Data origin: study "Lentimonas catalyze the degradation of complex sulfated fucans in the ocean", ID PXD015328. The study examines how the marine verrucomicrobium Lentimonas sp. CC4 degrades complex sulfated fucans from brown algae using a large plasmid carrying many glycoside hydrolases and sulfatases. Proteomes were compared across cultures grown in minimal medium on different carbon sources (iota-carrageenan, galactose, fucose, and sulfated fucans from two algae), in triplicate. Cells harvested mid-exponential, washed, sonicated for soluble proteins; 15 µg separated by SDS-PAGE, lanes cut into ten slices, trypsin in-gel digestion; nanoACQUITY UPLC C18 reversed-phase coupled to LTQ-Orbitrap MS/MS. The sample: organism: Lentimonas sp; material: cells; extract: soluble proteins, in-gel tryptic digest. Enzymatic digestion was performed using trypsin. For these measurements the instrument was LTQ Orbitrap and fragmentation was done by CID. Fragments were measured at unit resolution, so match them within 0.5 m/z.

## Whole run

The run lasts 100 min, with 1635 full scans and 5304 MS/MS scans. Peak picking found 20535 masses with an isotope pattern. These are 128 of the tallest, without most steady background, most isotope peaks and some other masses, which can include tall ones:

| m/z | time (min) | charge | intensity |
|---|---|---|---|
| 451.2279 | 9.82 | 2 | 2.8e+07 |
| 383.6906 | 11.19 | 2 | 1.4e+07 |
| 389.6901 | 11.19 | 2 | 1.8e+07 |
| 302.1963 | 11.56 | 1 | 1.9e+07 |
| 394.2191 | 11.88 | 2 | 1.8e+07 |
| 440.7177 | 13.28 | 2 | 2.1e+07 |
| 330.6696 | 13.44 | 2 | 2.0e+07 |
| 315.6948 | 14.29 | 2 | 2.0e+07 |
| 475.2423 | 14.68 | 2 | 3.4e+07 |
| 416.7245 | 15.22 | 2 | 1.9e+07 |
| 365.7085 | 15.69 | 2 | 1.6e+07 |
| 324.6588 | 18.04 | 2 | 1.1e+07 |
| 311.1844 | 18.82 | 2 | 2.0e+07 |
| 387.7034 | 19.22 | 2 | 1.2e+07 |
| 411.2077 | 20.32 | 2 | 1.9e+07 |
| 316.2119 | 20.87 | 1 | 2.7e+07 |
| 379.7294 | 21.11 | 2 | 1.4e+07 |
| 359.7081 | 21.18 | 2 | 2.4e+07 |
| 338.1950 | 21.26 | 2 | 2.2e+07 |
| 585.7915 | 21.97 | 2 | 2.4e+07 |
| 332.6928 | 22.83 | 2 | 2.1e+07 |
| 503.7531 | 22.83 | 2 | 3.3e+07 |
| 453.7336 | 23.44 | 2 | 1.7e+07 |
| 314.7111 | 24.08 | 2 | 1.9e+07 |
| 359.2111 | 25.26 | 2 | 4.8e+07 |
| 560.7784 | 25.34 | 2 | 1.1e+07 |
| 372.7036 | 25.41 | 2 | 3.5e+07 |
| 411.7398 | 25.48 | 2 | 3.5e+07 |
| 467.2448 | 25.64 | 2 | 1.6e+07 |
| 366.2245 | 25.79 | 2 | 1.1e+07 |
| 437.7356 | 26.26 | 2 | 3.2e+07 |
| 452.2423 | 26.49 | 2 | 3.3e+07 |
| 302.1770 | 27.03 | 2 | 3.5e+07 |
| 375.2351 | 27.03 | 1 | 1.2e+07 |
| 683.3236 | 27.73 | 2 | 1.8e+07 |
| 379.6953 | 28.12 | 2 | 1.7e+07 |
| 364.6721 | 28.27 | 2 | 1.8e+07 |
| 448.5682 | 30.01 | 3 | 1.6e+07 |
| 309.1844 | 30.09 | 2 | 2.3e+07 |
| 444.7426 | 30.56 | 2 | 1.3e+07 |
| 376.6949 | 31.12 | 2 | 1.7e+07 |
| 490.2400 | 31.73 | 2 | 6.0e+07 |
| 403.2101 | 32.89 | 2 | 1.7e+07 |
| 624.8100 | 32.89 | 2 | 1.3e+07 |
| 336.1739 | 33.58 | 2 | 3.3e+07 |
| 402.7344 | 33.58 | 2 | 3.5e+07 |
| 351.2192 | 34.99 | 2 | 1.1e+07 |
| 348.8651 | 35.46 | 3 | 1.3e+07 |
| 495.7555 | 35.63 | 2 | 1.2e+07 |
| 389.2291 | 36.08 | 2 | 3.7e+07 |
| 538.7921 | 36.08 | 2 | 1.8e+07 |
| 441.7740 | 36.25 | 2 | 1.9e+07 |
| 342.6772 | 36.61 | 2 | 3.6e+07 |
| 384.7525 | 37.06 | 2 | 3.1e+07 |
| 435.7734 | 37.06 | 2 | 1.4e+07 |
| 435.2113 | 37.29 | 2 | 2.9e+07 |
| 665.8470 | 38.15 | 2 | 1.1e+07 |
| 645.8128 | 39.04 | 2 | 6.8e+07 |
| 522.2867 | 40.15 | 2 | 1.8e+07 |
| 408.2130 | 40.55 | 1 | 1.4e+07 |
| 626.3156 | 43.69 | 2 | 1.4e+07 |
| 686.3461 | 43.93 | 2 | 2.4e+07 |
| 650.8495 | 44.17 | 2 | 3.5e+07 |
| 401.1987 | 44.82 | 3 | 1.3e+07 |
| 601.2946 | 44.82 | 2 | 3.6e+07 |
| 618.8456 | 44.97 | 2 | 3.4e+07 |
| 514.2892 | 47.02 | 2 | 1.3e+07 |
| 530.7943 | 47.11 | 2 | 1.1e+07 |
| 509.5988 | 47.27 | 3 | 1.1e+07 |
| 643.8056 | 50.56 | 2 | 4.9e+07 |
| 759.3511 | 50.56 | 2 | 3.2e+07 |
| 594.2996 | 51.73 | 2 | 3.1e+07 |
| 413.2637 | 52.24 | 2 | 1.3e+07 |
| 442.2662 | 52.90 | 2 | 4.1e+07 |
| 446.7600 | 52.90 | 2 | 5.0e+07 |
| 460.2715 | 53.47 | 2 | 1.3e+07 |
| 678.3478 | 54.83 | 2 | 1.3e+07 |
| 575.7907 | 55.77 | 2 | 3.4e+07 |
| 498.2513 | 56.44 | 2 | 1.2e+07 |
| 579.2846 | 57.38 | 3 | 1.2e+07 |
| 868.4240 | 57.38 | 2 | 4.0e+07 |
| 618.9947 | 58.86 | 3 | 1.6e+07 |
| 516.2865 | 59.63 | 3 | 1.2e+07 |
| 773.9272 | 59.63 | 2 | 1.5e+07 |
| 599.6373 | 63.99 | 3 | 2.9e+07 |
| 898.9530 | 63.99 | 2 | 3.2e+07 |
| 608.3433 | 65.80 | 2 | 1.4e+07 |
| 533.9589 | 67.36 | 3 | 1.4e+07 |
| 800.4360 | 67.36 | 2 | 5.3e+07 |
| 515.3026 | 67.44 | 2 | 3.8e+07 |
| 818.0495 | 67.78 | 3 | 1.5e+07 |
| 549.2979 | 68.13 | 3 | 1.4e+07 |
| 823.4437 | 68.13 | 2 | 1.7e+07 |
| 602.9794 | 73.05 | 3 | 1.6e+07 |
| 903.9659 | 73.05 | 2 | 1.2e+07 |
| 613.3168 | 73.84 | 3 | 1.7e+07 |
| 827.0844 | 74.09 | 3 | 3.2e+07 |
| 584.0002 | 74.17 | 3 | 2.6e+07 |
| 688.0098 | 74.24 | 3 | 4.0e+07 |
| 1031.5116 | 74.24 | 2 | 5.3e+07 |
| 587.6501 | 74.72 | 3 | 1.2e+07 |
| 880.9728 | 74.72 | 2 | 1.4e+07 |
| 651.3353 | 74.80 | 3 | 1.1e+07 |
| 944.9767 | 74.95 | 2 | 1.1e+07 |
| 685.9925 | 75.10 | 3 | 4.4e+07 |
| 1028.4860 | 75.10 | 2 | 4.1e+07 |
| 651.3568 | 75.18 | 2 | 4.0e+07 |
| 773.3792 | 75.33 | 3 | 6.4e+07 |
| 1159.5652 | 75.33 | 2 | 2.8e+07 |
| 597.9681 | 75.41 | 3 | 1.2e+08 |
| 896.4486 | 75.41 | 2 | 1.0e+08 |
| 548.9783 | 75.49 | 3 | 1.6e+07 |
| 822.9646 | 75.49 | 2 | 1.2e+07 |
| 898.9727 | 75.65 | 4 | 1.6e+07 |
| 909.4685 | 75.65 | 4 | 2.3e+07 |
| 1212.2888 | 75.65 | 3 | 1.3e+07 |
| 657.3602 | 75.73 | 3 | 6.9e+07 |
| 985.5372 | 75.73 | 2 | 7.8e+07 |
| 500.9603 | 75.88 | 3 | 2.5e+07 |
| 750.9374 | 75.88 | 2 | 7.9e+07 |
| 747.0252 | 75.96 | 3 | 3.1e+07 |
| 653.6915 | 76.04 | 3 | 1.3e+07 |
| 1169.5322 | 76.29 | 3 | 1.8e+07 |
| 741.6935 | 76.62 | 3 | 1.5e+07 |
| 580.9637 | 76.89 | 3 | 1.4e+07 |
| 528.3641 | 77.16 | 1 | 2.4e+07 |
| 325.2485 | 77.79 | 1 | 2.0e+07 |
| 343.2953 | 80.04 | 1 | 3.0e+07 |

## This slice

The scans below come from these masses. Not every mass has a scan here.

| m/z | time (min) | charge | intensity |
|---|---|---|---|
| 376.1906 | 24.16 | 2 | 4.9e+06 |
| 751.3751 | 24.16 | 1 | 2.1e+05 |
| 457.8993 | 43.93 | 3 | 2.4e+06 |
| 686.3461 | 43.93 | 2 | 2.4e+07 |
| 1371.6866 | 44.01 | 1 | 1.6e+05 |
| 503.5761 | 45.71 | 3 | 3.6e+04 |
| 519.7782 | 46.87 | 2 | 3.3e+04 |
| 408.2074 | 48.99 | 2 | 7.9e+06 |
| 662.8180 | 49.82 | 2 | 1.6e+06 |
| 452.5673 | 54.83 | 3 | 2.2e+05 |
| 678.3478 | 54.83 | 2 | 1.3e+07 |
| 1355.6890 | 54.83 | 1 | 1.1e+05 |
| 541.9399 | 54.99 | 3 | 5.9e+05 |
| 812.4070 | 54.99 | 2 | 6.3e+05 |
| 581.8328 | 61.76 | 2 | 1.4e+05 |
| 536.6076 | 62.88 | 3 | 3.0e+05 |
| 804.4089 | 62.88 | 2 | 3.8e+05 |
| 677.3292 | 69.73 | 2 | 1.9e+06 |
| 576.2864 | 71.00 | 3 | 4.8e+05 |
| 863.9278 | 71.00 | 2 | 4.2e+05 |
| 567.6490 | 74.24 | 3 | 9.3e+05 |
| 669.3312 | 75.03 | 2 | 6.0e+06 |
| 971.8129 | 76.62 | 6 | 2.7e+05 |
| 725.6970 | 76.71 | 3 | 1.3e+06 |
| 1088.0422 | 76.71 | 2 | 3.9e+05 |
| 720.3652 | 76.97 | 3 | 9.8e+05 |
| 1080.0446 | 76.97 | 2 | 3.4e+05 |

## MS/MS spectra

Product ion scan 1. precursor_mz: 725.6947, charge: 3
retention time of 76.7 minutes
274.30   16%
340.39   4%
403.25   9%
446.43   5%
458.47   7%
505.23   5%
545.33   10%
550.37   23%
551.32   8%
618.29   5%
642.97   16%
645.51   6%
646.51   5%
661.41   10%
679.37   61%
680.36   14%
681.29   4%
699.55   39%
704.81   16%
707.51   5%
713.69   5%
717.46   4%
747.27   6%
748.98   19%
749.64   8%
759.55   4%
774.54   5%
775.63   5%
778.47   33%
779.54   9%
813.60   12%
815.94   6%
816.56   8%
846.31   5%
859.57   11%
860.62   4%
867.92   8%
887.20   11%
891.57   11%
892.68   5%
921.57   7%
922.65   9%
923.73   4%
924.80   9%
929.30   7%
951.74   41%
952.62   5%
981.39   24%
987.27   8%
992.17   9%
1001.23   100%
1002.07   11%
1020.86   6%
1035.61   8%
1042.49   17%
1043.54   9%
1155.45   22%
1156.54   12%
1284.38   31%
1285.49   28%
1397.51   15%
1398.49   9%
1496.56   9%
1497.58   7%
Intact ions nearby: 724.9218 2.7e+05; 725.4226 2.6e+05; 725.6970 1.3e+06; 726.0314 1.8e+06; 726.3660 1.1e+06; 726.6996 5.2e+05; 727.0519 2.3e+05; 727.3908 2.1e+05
Leading candidate: VDLLDDEELLELVEM(+15.99)EVR
Confidence in the match: 99%
What each peak is:
b17(2+) 1001.23
y5 679.37
b16(2+) 951.74
b12(2+) 699.55
y6 778.47
b11 1284.38
b11 M+1 1285.49
y16(2+) 981.39
y4 550.37
b10 1155.45
b13(2+) 748.98
b9 1042.49
b11(2+) 642.97
y2 274.30
b12 1397.51
y5 M+1 680.36
b14(2+) 813.60
b10 M+1 1156.54
y7 891.57
b15(2+) 887.20
y5-H2O 661.41
y15(2+) 924.80
b9 M+1 1043.54
b12 M+1 1398.49
b17-H2O(2+) 992.17
y3 403.25
y6 M+1 779.54
y4 M+1 551.32
y14(2+) 867.92
b8 929.30
y7(2+) 446.43
y7 M+1 892.68
y5(2+) 340.39

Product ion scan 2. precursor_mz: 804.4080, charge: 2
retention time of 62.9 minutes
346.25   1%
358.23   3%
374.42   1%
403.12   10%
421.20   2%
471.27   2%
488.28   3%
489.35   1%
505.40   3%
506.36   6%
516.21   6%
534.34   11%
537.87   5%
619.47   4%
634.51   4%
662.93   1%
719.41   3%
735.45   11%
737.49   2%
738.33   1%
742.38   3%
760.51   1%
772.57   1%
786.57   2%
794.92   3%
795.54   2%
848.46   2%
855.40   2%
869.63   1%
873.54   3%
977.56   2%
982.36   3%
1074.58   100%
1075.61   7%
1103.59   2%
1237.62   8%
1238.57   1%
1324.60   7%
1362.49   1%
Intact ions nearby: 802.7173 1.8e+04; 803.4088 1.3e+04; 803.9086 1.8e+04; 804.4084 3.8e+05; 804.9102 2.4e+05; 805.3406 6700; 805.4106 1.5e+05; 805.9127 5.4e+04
Leading candidate: LGISYPEITEMQAR
Confidence in the match: 99%
What each peak is:
y9 1074.58
y6 735.45
b5 534.34
y10 1237.62
y11 1324.60
b5-H2O 516.21
a5 506.36
y9(2+) 537.87
y5 634.51
y10(2+) 619.47
y4 505.40
b7-H2O 742.38
y4-NH3 488.28
b8 873.54
y12(2+) 719.41
y8 977.56
y7 848.46
precursor-H2O(2+) 795.54
b10 1103.59
b7 760.51
y10 M+1 1238.57

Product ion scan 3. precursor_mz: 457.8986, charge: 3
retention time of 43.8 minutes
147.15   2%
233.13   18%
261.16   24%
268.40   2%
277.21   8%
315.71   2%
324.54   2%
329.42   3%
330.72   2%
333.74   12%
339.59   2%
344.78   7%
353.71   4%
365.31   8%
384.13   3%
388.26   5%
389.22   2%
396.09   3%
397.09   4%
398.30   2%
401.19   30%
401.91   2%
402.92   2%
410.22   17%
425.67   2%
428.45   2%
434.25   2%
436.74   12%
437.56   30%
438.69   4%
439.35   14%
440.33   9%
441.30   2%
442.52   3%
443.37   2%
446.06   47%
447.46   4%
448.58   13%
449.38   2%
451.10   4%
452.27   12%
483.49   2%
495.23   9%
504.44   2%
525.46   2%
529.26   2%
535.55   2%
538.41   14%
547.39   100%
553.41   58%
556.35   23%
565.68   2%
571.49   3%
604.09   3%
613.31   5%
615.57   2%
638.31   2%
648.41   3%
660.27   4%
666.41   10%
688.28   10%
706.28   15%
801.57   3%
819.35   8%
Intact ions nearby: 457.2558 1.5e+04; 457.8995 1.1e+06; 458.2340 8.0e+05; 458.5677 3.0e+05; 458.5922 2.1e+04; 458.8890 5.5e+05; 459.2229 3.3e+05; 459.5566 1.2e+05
Leading candidate: FIGADTTLTSAM(+15.99)K
Confidence in the match: 99%
What each peak is:
y11-H2O(2+) 547.39
y5 553.41
b8-H2O(2+) 401.19
b2 261.16
y11(2+) 556.35
a2 233.13
b8(2+) 410.22
b7 706.28
y6(2+) 333.74
y4 452.27
y6 666.41
b7-H2O 688.28
b10-H2O(2+) 495.23
b8 819.35
y3 365.31
b7(2+) 353.71

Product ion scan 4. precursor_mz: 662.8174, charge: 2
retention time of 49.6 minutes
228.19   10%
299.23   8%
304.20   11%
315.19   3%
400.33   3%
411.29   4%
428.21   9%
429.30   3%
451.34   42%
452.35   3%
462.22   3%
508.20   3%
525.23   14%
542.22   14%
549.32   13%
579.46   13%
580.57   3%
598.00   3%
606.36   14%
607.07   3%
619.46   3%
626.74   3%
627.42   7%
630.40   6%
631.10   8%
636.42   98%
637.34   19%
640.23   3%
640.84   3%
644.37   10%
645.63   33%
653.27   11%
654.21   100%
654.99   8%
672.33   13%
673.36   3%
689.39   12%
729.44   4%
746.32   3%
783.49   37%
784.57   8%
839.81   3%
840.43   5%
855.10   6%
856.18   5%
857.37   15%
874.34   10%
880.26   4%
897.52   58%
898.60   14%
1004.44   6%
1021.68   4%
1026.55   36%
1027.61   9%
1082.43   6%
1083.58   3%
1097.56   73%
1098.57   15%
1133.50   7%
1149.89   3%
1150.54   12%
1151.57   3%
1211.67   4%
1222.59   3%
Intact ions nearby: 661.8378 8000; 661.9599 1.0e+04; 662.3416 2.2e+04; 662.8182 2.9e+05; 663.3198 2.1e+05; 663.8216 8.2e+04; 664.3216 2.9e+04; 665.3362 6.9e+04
Leading candidate: INAENFGQFER
Confidence in the match: 99%
What each peak is:
precursor-H2O(2+) 654.21
y5 636.42
y9 1097.56
y7 897.52
y3 451.34
y6 783.49
y8 1026.55
y5 M+1 637.34
y9 M+1 1098.57
b8-NH3 857.37
b5-NH3 525.23
b5 542.22
y7 M+1 898.60
y10(2+) 606.36
y4 579.46
b6-NH3 672.33
y9(2+) 549.32
b10 1150.54
b6 689.39
y2 304.20
b2 228.19
b8 874.34
y8 M+1 1027.61
b4 428.21
b3 299.23
y6 M+1 784.57
b10-NH3 1133.50
b9-NH3 1004.44
y10 1211.67
b7-NH3 729.44
b9 1021.68
b4-NH3 411.29
b10 M+1 1151.57
b4 M+1 429.30
b7 746.32
b6-NH3 M+1 673.36
y3 M+1 452.35
a4 400.33
y4 M+1 580.57

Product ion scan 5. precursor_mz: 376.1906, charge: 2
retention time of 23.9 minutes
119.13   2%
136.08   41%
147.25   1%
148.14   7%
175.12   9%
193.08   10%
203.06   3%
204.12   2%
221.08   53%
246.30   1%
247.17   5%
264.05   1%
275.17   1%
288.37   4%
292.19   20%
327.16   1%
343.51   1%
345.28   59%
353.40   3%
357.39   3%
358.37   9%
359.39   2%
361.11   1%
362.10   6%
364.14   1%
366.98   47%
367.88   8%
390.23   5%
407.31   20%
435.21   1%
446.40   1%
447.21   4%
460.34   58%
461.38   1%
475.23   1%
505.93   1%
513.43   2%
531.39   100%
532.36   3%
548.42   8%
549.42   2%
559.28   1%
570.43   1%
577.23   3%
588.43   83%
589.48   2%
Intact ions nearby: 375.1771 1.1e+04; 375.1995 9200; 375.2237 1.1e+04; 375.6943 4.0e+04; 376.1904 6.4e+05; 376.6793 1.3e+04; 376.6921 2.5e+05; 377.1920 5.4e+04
Leading candidate: YGADGLR
Confidence in the match: 99%
What each peak is:
y5 531.39
y6 588.43
y3 345.28
y4 460.34
b2 221.08
precursor-H2O(2+) 366.98
b4 407.31
b3 292.19
a2 193.08
y1 175.12
y2 288.37
y5 M+1 532.36
b6 577.23
b2-H2O 203.06
y6 M+1 589.48
y4 M+1 461.38

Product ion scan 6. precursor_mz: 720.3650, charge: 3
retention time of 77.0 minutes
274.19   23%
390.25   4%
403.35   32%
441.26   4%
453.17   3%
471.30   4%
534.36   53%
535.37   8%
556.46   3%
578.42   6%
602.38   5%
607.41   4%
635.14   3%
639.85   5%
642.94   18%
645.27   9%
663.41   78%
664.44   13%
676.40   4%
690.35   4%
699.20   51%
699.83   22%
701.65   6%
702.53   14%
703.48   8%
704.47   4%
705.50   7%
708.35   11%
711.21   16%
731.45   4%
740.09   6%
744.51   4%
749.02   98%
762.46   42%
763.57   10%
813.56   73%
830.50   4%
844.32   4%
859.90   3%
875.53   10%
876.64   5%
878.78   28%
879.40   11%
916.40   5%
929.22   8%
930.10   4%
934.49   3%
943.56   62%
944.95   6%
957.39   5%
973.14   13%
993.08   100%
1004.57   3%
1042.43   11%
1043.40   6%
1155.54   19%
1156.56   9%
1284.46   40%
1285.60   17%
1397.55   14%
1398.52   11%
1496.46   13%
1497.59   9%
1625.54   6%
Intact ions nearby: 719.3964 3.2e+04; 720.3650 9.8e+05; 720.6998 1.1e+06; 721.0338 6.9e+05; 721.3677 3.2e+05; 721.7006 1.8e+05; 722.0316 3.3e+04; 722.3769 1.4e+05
Relative to scan 1, this peptide measures about 15.99 Da lighter. Recurring here: that scan's b11, b11(2+), b12, b12(2+), b13(2+), b14(2+), y2 and y3. Shifted by that mass, divided by the ion's charge: that scan's b15(2+) to 878.78, b16(2+) to 943.56, b17(2+) to 993.08, y4 to 534.36, y5 to 663.41.
Leading candidate: VDLLDDEELLELVEMEVR
Confidence in the match: 99%
What each peak is:
b17(2+) 993.08
b13(2+) 749.02
y5 663.41
b14(2+) 813.56
b16(2+) 943.56
y4 534.36
b12(2+) 699.20
y6 762.46
b11 1284.46
y3 403.35
b15(2+) 878.78
y2 274.19
b10 1155.54
b11(2+) 642.94
b11 M+1 1285.60
b12 1397.55
y5 M+1 664.44
y16(2+) 973.14
b12 M+1 1398.52
b9 1042.43
y7 875.53
y6 M+1 763.57
b10 M+1 1156.56
y5-H2O 645.27
b8 929.22
y4 M+1 535.37
b10(2+) 578.42
b13-H2O(2+) 740.09
b9 M+1 1043.40
y7 M+1 876.64
y15(2+) 916.40
b12-H2O(2+) 690.35
b8 M+1 930.10
y6-H2O 744.51
b4 441.26
y8 1004.57
y14(2+) 859.90
b16-H2O(2+) 934.49
b5 556.46

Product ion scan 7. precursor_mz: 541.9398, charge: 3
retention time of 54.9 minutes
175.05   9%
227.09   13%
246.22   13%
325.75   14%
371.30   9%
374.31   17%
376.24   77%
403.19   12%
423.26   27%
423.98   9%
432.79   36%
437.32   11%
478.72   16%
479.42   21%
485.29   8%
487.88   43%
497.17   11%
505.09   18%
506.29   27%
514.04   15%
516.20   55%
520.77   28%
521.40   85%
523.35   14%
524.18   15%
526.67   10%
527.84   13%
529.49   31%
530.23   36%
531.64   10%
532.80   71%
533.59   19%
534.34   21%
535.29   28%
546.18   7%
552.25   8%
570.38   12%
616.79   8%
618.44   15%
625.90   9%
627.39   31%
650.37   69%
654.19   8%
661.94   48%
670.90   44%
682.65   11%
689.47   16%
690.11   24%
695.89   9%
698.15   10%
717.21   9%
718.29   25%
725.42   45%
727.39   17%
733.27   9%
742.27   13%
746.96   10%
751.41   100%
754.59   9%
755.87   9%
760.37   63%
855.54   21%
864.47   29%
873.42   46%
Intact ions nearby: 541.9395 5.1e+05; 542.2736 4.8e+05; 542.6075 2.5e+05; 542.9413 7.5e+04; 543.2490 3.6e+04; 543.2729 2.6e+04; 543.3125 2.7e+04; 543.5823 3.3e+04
Against scan 2, the neutral mass is about 16.00 Da heavier. Shared peaks include scan 2's b5, b7 and b8. Moved by the same mass, divided by the ion's charge: that scan's y4 to 521.40, y5 to 650.37, y6 to 751.41, y7 to 864.47, y9(2+) to 546.18.
Leading candidate: LGISYPEITEM(+15.99)QAR
Confidence in the match: 99%
What each peak is:
y6 751.41
y4 521.40
y6(2+) 376.24
y5 650.37
b7 760.37
b8 873.42
b13(2+) 725.42
y11(2+) 670.90
b9(2+) 487.88
y7(2+) 432.79
y10(2+) 627.39
y7 864.47
b12(2+) 690.11
b5 534.34
b8-H2O 855.54
y3 374.31
y12(2+) 727.39
y2 246.22
b8(2+) 437.32
y13(2+) 755.87
y1 175.05
b4 371.30
b11(2+) 625.90
b10(2+) 552.25
y9(2+) 546.18

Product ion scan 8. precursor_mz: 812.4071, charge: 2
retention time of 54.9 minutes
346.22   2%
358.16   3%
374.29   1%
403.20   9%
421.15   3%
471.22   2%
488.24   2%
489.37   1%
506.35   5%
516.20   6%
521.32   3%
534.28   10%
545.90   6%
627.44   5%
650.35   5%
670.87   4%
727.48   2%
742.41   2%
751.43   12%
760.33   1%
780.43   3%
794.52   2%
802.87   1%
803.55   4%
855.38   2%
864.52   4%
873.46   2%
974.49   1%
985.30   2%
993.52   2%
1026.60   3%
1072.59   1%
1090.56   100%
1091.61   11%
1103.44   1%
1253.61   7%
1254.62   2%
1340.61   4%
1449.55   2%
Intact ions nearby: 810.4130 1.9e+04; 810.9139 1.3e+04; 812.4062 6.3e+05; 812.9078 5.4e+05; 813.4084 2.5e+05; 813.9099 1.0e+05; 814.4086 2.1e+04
Same neutral mass as scan 7, in a different charge state and at about the same time. The peaks in common include scan 7's y4, y5, y6, y7, y9(2+), y10(2+), y11(2+) and y12(2+).
Leading candidate: LGISYPEITEM(+15.99)QAR
Confidence in the match: 99%
What each peak is:
y9 1090.56
y6 751.43
y9 M+1 1091.61
b5 534.28
y10 1253.61
y9(2+) 545.90
b5-H2O 516.20
a5 506.35
y10(2+) 627.44
y5 650.35
y11 1340.61
precursor-H2O(2+) 803.55
y11(2+) 670.87
y7 864.52
y4 521.32
b8 873.46
y12(2+) 727.48
y8-H2O(2+) 488.24
b7-H2O 742.41
y10 M+1 1254.62
y9-H2O 1072.59
y3 374.29

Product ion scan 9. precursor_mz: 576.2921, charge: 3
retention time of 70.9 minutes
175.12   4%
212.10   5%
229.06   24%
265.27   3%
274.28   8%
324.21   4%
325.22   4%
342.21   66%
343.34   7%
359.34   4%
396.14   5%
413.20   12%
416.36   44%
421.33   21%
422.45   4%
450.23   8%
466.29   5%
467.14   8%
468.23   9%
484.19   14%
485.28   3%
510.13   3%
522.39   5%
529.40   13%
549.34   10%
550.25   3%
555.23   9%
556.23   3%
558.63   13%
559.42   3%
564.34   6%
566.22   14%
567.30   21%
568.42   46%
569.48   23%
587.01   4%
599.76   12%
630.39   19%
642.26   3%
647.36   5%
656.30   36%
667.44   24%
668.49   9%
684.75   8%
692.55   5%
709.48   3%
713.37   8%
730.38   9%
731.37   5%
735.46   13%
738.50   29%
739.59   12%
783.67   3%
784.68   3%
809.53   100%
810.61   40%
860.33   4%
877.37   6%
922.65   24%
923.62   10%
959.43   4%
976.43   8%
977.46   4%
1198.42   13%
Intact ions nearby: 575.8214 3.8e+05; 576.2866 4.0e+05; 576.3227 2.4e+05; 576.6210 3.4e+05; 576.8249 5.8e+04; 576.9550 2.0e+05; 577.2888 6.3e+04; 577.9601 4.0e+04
Leading candidate: ADAPLSEM(+15.99)FGYIGALR
Confidence in the match: 90%
What each peak is:
y3-NH3 342.21
y4 or b8(2+) 416.36
b12(2+) 656.30
y11(2+) 630.39
y13(2+) 735.46
y5 529.40
b11 1198.42
b11(2+) 599.76
b6 555.23
b5 468.23
b5-H2O 450.23
y9(2+) 522.39
y6 692.55
b12-H2O(2+) 647.36
y3 359.34
y1 175.12
y10(2+) 587.01
b6 M+1 556.23
y5(2+) 265.27

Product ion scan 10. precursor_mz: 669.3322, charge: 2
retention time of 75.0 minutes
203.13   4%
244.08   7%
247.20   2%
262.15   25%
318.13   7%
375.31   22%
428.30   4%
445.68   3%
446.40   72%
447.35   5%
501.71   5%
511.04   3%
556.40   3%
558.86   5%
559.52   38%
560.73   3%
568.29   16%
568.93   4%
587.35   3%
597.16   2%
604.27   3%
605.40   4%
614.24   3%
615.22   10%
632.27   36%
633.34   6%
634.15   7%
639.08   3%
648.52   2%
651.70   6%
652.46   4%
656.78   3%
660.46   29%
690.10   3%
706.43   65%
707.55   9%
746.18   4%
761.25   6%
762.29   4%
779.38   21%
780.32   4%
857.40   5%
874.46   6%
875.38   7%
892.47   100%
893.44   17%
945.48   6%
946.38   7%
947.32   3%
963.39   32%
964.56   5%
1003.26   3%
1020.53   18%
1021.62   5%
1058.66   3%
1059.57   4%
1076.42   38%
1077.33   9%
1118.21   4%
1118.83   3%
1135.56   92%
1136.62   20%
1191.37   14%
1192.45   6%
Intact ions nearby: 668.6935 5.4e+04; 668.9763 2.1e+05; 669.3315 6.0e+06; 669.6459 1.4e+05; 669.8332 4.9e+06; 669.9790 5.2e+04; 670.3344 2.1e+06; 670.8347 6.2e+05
Leading candidate: AMDQWFIALDK
Confidence in the match: 99%
What each peak is:
y7 892.47
y9 1135.56
y4 446.40
y6 706.43
b9 1076.42
y5 559.52
b5 632.27
b8 963.39
precursor-H2O(2+) 660.46
y2 262.15
y3 375.31
b6 779.38
y9 M+1 1136.62
y8 1020.53
y7 M+1 893.44
y9(2+) 568.29
b10 1191.37
b5-NH3 615.22
y6 M+1 707.55
b9 M+1 1077.33
y2-H2O 244.08
b8-NH3 946.38
b3 318.13
b8-H2O 945.48
b5 M+1 633.34
b10 M+1 1192.45
b6-H2O 761.25
y4 M+1 447.35
b8 M+1 964.56
y8 M+1 1021.62
b9-NH3 1059.57
b6 M+1 780.32
b2 203.13
a5 604.27
b9-H2O 1058.66
b5-H2O 614.24
b8-NH3 M+1 947.32

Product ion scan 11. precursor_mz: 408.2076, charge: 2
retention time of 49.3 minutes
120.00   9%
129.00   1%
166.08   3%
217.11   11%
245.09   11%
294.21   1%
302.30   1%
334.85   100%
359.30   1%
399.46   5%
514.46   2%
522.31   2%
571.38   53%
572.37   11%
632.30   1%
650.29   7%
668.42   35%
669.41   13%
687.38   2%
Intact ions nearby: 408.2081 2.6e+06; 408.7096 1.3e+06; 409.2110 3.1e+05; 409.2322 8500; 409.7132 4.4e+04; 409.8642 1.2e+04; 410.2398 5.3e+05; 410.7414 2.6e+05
Leading candidate: FPGGYFK
Confidence in the match: 95%
What each peak is:
y6(2+) 334.85
y5 571.38
y6 668.42
b6 669.41
a2 217.11
y5 M+1 572.37
b2 245.09
y6-H2O 650.29
precursor-H2O(2+) 399.46
b5 522.31
b4 359.30

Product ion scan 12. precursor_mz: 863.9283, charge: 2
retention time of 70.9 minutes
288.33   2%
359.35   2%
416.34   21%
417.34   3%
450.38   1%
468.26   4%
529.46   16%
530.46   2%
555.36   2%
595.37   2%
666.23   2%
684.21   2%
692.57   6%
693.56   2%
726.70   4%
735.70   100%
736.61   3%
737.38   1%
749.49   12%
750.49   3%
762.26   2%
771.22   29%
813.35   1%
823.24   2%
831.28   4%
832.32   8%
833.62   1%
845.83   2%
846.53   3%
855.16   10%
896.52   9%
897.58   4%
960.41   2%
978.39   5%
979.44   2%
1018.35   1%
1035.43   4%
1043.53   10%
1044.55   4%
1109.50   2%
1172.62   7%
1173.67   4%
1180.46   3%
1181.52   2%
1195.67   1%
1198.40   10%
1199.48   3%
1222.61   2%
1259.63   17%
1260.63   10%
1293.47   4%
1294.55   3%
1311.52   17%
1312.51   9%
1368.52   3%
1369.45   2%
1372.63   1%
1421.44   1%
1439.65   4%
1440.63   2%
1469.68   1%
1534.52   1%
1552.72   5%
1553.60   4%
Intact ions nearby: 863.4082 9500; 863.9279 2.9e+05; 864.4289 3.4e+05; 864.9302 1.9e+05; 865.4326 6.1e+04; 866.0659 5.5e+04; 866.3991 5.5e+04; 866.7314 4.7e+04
The same neutral mass as scan 9, in a different charge state and at about the same time. Recurring here: scan 9's b5, b6, b11, y5, y6 and y13(2+).
Leading candidate: ADAPLSEM(+15.99)FGYIGALR
Confidence in the match: 99%
What each peak is:
y13(2+) 735.70
y14(2+) 771.22
y4 416.34
b12 1311.52
y11 1259.63
y5 529.46
y7 749.49
y11 M+1 1260.63
precursor-H2O(2+) 855.16
y9 1043.53
b11 1198.40
b12 M+1 1312.51
y8 896.52
y10 1172.62
y6 692.57
b9 978.39
b15 1552.72
b14 1439.65
b8 831.28
y9 M+1 1044.55
y8 M+1 897.58
b5 468.26
b15 M+1 1553.60
b12-H2O 1293.47
b10 1035.43
y10 M+1 1173.67
b11 M+1 1199.48
b12-H2O M+1 1294.55
y7 M+1 750.49
b13 1368.52
y4 M+1 417.34
b11-H2O 1180.46
b6 555.36
b9 M+1 979.44
y5 M+1 530.46
y2 288.33
b14 M+1 1440.63
b13 M+1 1369.45
y6 M+1 693.56
b9-H2O 960.41
b8-H2O 813.35

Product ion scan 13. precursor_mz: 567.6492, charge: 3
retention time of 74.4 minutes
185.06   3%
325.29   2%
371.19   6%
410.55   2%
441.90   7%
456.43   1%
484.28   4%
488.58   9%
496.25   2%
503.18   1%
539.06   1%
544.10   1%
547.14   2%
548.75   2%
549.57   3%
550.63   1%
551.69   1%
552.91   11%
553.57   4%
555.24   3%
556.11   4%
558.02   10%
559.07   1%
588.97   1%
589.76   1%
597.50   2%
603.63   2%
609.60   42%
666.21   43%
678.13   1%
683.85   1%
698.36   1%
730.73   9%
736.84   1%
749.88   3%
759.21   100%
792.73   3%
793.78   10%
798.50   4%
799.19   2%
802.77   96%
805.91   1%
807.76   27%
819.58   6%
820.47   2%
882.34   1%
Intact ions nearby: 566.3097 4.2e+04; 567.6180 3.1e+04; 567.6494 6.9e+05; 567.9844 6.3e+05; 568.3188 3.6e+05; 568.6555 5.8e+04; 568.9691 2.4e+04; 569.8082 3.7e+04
Leading candidate: PSGEIIERPILSSFR
Confidence in the match: 99%
What each peak is:
y13(2+) 759.21
y14(2+) 802.77
y11(2+) 666.21
y10(2+) 609.60
y9(2+) 552.91
y14-H2O(2+) or y14-NH3(2+) 793.78
y12(2+) 730.73
y8(2+) 488.58
b8(2+) 441.90
y7 819.58
b4 371.19
b5 484.28
b2 185.06
y13-H2O(2+) 749.88
y4 496.25
y7 M+1 820.47

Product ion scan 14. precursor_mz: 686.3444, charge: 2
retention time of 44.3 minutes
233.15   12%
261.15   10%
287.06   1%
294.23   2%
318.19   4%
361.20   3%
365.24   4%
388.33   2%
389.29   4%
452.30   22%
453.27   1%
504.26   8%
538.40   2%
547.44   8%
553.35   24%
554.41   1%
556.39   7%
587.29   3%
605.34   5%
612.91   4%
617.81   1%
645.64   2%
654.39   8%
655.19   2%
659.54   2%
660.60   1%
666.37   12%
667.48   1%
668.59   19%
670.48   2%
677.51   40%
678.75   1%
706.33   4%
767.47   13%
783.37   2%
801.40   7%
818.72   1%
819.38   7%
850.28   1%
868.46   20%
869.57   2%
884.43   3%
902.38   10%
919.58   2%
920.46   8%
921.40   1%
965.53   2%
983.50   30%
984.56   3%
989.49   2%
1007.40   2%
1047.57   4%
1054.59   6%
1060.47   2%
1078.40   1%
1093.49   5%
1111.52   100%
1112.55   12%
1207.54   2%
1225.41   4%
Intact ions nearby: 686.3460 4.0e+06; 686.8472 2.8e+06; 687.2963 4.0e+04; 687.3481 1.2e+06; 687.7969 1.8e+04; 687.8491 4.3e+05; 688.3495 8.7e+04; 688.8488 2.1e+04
Same neutral mass as scan 3, at another charge and at about the same time. Shared peaks include scan 3's b2, b7, b8, y3, y4, y5, y6 and y11(2+).
Leading candidate: FIGADTTLTSAM(+15.99)K
Confidence in the match: 99%
What each peak is:
y11 1111.52
precursor-H2O(2+) 677.51
y9 983.50
y5 553.35
y4 452.30
y8 868.46
y7 767.47
a2 233.15
y6 666.37
y11 M+1 1112.55
b9-H2O 902.38
b2 261.15
b9 920.46
b5 504.26
y11(2+) 556.39
b8 819.38
b8-H2O 801.40
y10 1054.59
y11-H2O 1093.49
b6 605.34
b3 318.19
b4 389.29
b7 706.33
y12(2+) 612.91
y3 365.24
b6-H2O 587.29
a4 361.20
y9 M+1 984.56
y2 294.23
b10 1007.40
y9-H2O 965.53
b10-H2O 989.49
y8 M+1 869.57
y6 M+1 667.48
y4 M+1 453.27
b9 M+1 921.40
y5 M+1 554.41

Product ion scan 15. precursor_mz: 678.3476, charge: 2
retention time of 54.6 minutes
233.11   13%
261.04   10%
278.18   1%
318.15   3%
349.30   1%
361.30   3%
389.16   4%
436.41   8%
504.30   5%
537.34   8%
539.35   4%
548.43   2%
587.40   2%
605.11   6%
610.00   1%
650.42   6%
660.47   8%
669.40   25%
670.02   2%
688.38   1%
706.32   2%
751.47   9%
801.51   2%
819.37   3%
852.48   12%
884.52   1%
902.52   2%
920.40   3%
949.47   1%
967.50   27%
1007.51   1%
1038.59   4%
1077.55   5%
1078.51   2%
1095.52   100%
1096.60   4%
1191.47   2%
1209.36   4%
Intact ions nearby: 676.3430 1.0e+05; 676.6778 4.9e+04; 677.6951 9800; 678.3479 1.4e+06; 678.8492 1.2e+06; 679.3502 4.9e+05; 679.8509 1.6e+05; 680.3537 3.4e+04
Against scan 3, this peptide measures about 15.99 Da lighter. Recurring here: that scan's b7 and b8. Shifted by that mass: that scan's y3 to 349.30, y4 to 436.41, y5 to 537.34, y6 to 650.42.
Leading candidate: FIGADTTLTSAMK
Confidence in the match: 99%
What each peak is:
y11 1095.52
y9 967.50
precursor-H2O(2+) 669.40
a2 233.11
y8 852.48
b2 or y2-NH3 261.04
y7 751.47
y5 537.34
y4 436.41
y6 650.42
b5 504.30
y11-H2O 1077.55
y11-H2O(2+) 539.35
y11 M+1 1096.60
y10 1038.59
b4 389.16
b8 819.37
b9 920.40
b3 318.15
a4 361.30
b9-H2O 902.52
b7 706.32
b8-H2O 801.51
y9-H2O 949.47
y3 349.30
b10 1007.51
y2 278.18
b7-H2O 688.38

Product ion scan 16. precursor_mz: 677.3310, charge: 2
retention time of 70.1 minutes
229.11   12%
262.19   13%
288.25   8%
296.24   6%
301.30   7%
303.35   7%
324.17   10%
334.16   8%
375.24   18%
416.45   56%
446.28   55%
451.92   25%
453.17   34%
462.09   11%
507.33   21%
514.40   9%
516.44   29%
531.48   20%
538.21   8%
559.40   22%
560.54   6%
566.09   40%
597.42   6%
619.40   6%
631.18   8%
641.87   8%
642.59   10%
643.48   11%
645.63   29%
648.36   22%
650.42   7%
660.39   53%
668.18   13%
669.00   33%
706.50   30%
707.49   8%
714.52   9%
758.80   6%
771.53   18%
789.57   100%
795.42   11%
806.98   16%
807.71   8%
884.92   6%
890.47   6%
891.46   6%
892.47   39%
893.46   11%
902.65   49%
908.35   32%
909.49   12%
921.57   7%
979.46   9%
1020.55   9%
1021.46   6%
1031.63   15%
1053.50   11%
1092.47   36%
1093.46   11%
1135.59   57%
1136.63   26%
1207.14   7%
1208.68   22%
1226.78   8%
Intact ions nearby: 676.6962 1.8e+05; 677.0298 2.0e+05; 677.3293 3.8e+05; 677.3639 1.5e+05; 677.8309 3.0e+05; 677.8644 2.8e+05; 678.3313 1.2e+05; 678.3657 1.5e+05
Relative to scan 10, the neutral mass is about 16.00 Da heavier. Shared peaks include that scan's y2, y3, y4, y5, y6, y7, y8 and y9. Shifted by that mass: scan 10's b3 to 334.16, b5 to 648.36, b6 to 795.42, b8 to 979.46, b9 to 1092.47.
Leading candidate: AM(+15.99)DQWFIALDK
Confidence in the match: 99%
What each peak is:
y9 1135.59
y4 446.28
y7 892.47
b9 1092.47
b7 908.35
y6 706.50
y9 M+1 1136.63
y5 559.40
b5 648.36
y3 375.24
y2 262.19
precursor-H2O(2+) 668.18
b7 M+1 909.49
b9 M+1 1093.46
b6 795.42
b4 462.09
y7 M+1 893.46
y8 1020.55
b8 979.46
y6 M+1 707.49
b3 334.16
b5-NH3 631.18
y10(2+) 641.87
b7-NH3 891.46
y5 M+1 560.54
b7-H2O 890.47
y8 M+1 1021.46

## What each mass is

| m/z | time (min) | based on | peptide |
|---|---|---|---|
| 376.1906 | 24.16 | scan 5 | YGADGLR |
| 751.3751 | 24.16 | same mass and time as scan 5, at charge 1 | YGADGLR |
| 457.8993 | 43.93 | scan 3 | FIGADTTLTSAM(+15.99)K |
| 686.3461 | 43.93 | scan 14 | FIGADTTLTSAM(+15.99)K |
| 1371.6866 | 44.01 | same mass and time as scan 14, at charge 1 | FIGADTTLTSAM(+15.99)K |
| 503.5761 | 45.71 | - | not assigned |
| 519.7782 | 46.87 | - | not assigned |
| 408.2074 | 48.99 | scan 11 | FPGGYFK |
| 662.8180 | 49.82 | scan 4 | INAENFGQFER |
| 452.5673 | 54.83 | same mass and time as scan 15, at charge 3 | FIGADTTLTSAMK |
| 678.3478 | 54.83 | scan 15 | FIGADTTLTSAMK |
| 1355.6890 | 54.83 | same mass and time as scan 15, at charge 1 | FIGADTTLTSAMK |
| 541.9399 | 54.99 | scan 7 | LGISYPEITEM(+15.99)QAR |
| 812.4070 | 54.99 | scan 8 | LGISYPEITEM(+15.99)QAR |
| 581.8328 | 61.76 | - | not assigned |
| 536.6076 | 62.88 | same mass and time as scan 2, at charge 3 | LGISYPEITEMQAR |
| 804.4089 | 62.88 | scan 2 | LGISYPEITEMQAR |
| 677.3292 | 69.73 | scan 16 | AM(+15.99)DQWFIALDK |
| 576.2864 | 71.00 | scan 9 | ADAPLSEM(+15.99)FGYIGALR |
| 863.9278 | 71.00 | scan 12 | ADAPLSEM(+15.99)FGYIGALR |
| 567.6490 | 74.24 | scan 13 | PSGEIIERPILSSFR |
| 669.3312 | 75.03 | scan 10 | AMDQWFIALDK |
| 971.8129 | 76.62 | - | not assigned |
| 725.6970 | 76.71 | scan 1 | VDLLDDEELLELVEM(+15.99)EVR |
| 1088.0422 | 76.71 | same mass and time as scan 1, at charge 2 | VDLLDDEELLELVEM(+15.99)EVR |
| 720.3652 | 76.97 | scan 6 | VDLLDDEELLELVEMEVR |
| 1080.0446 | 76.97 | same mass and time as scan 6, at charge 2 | VDLLDDEELLELVEMEVR |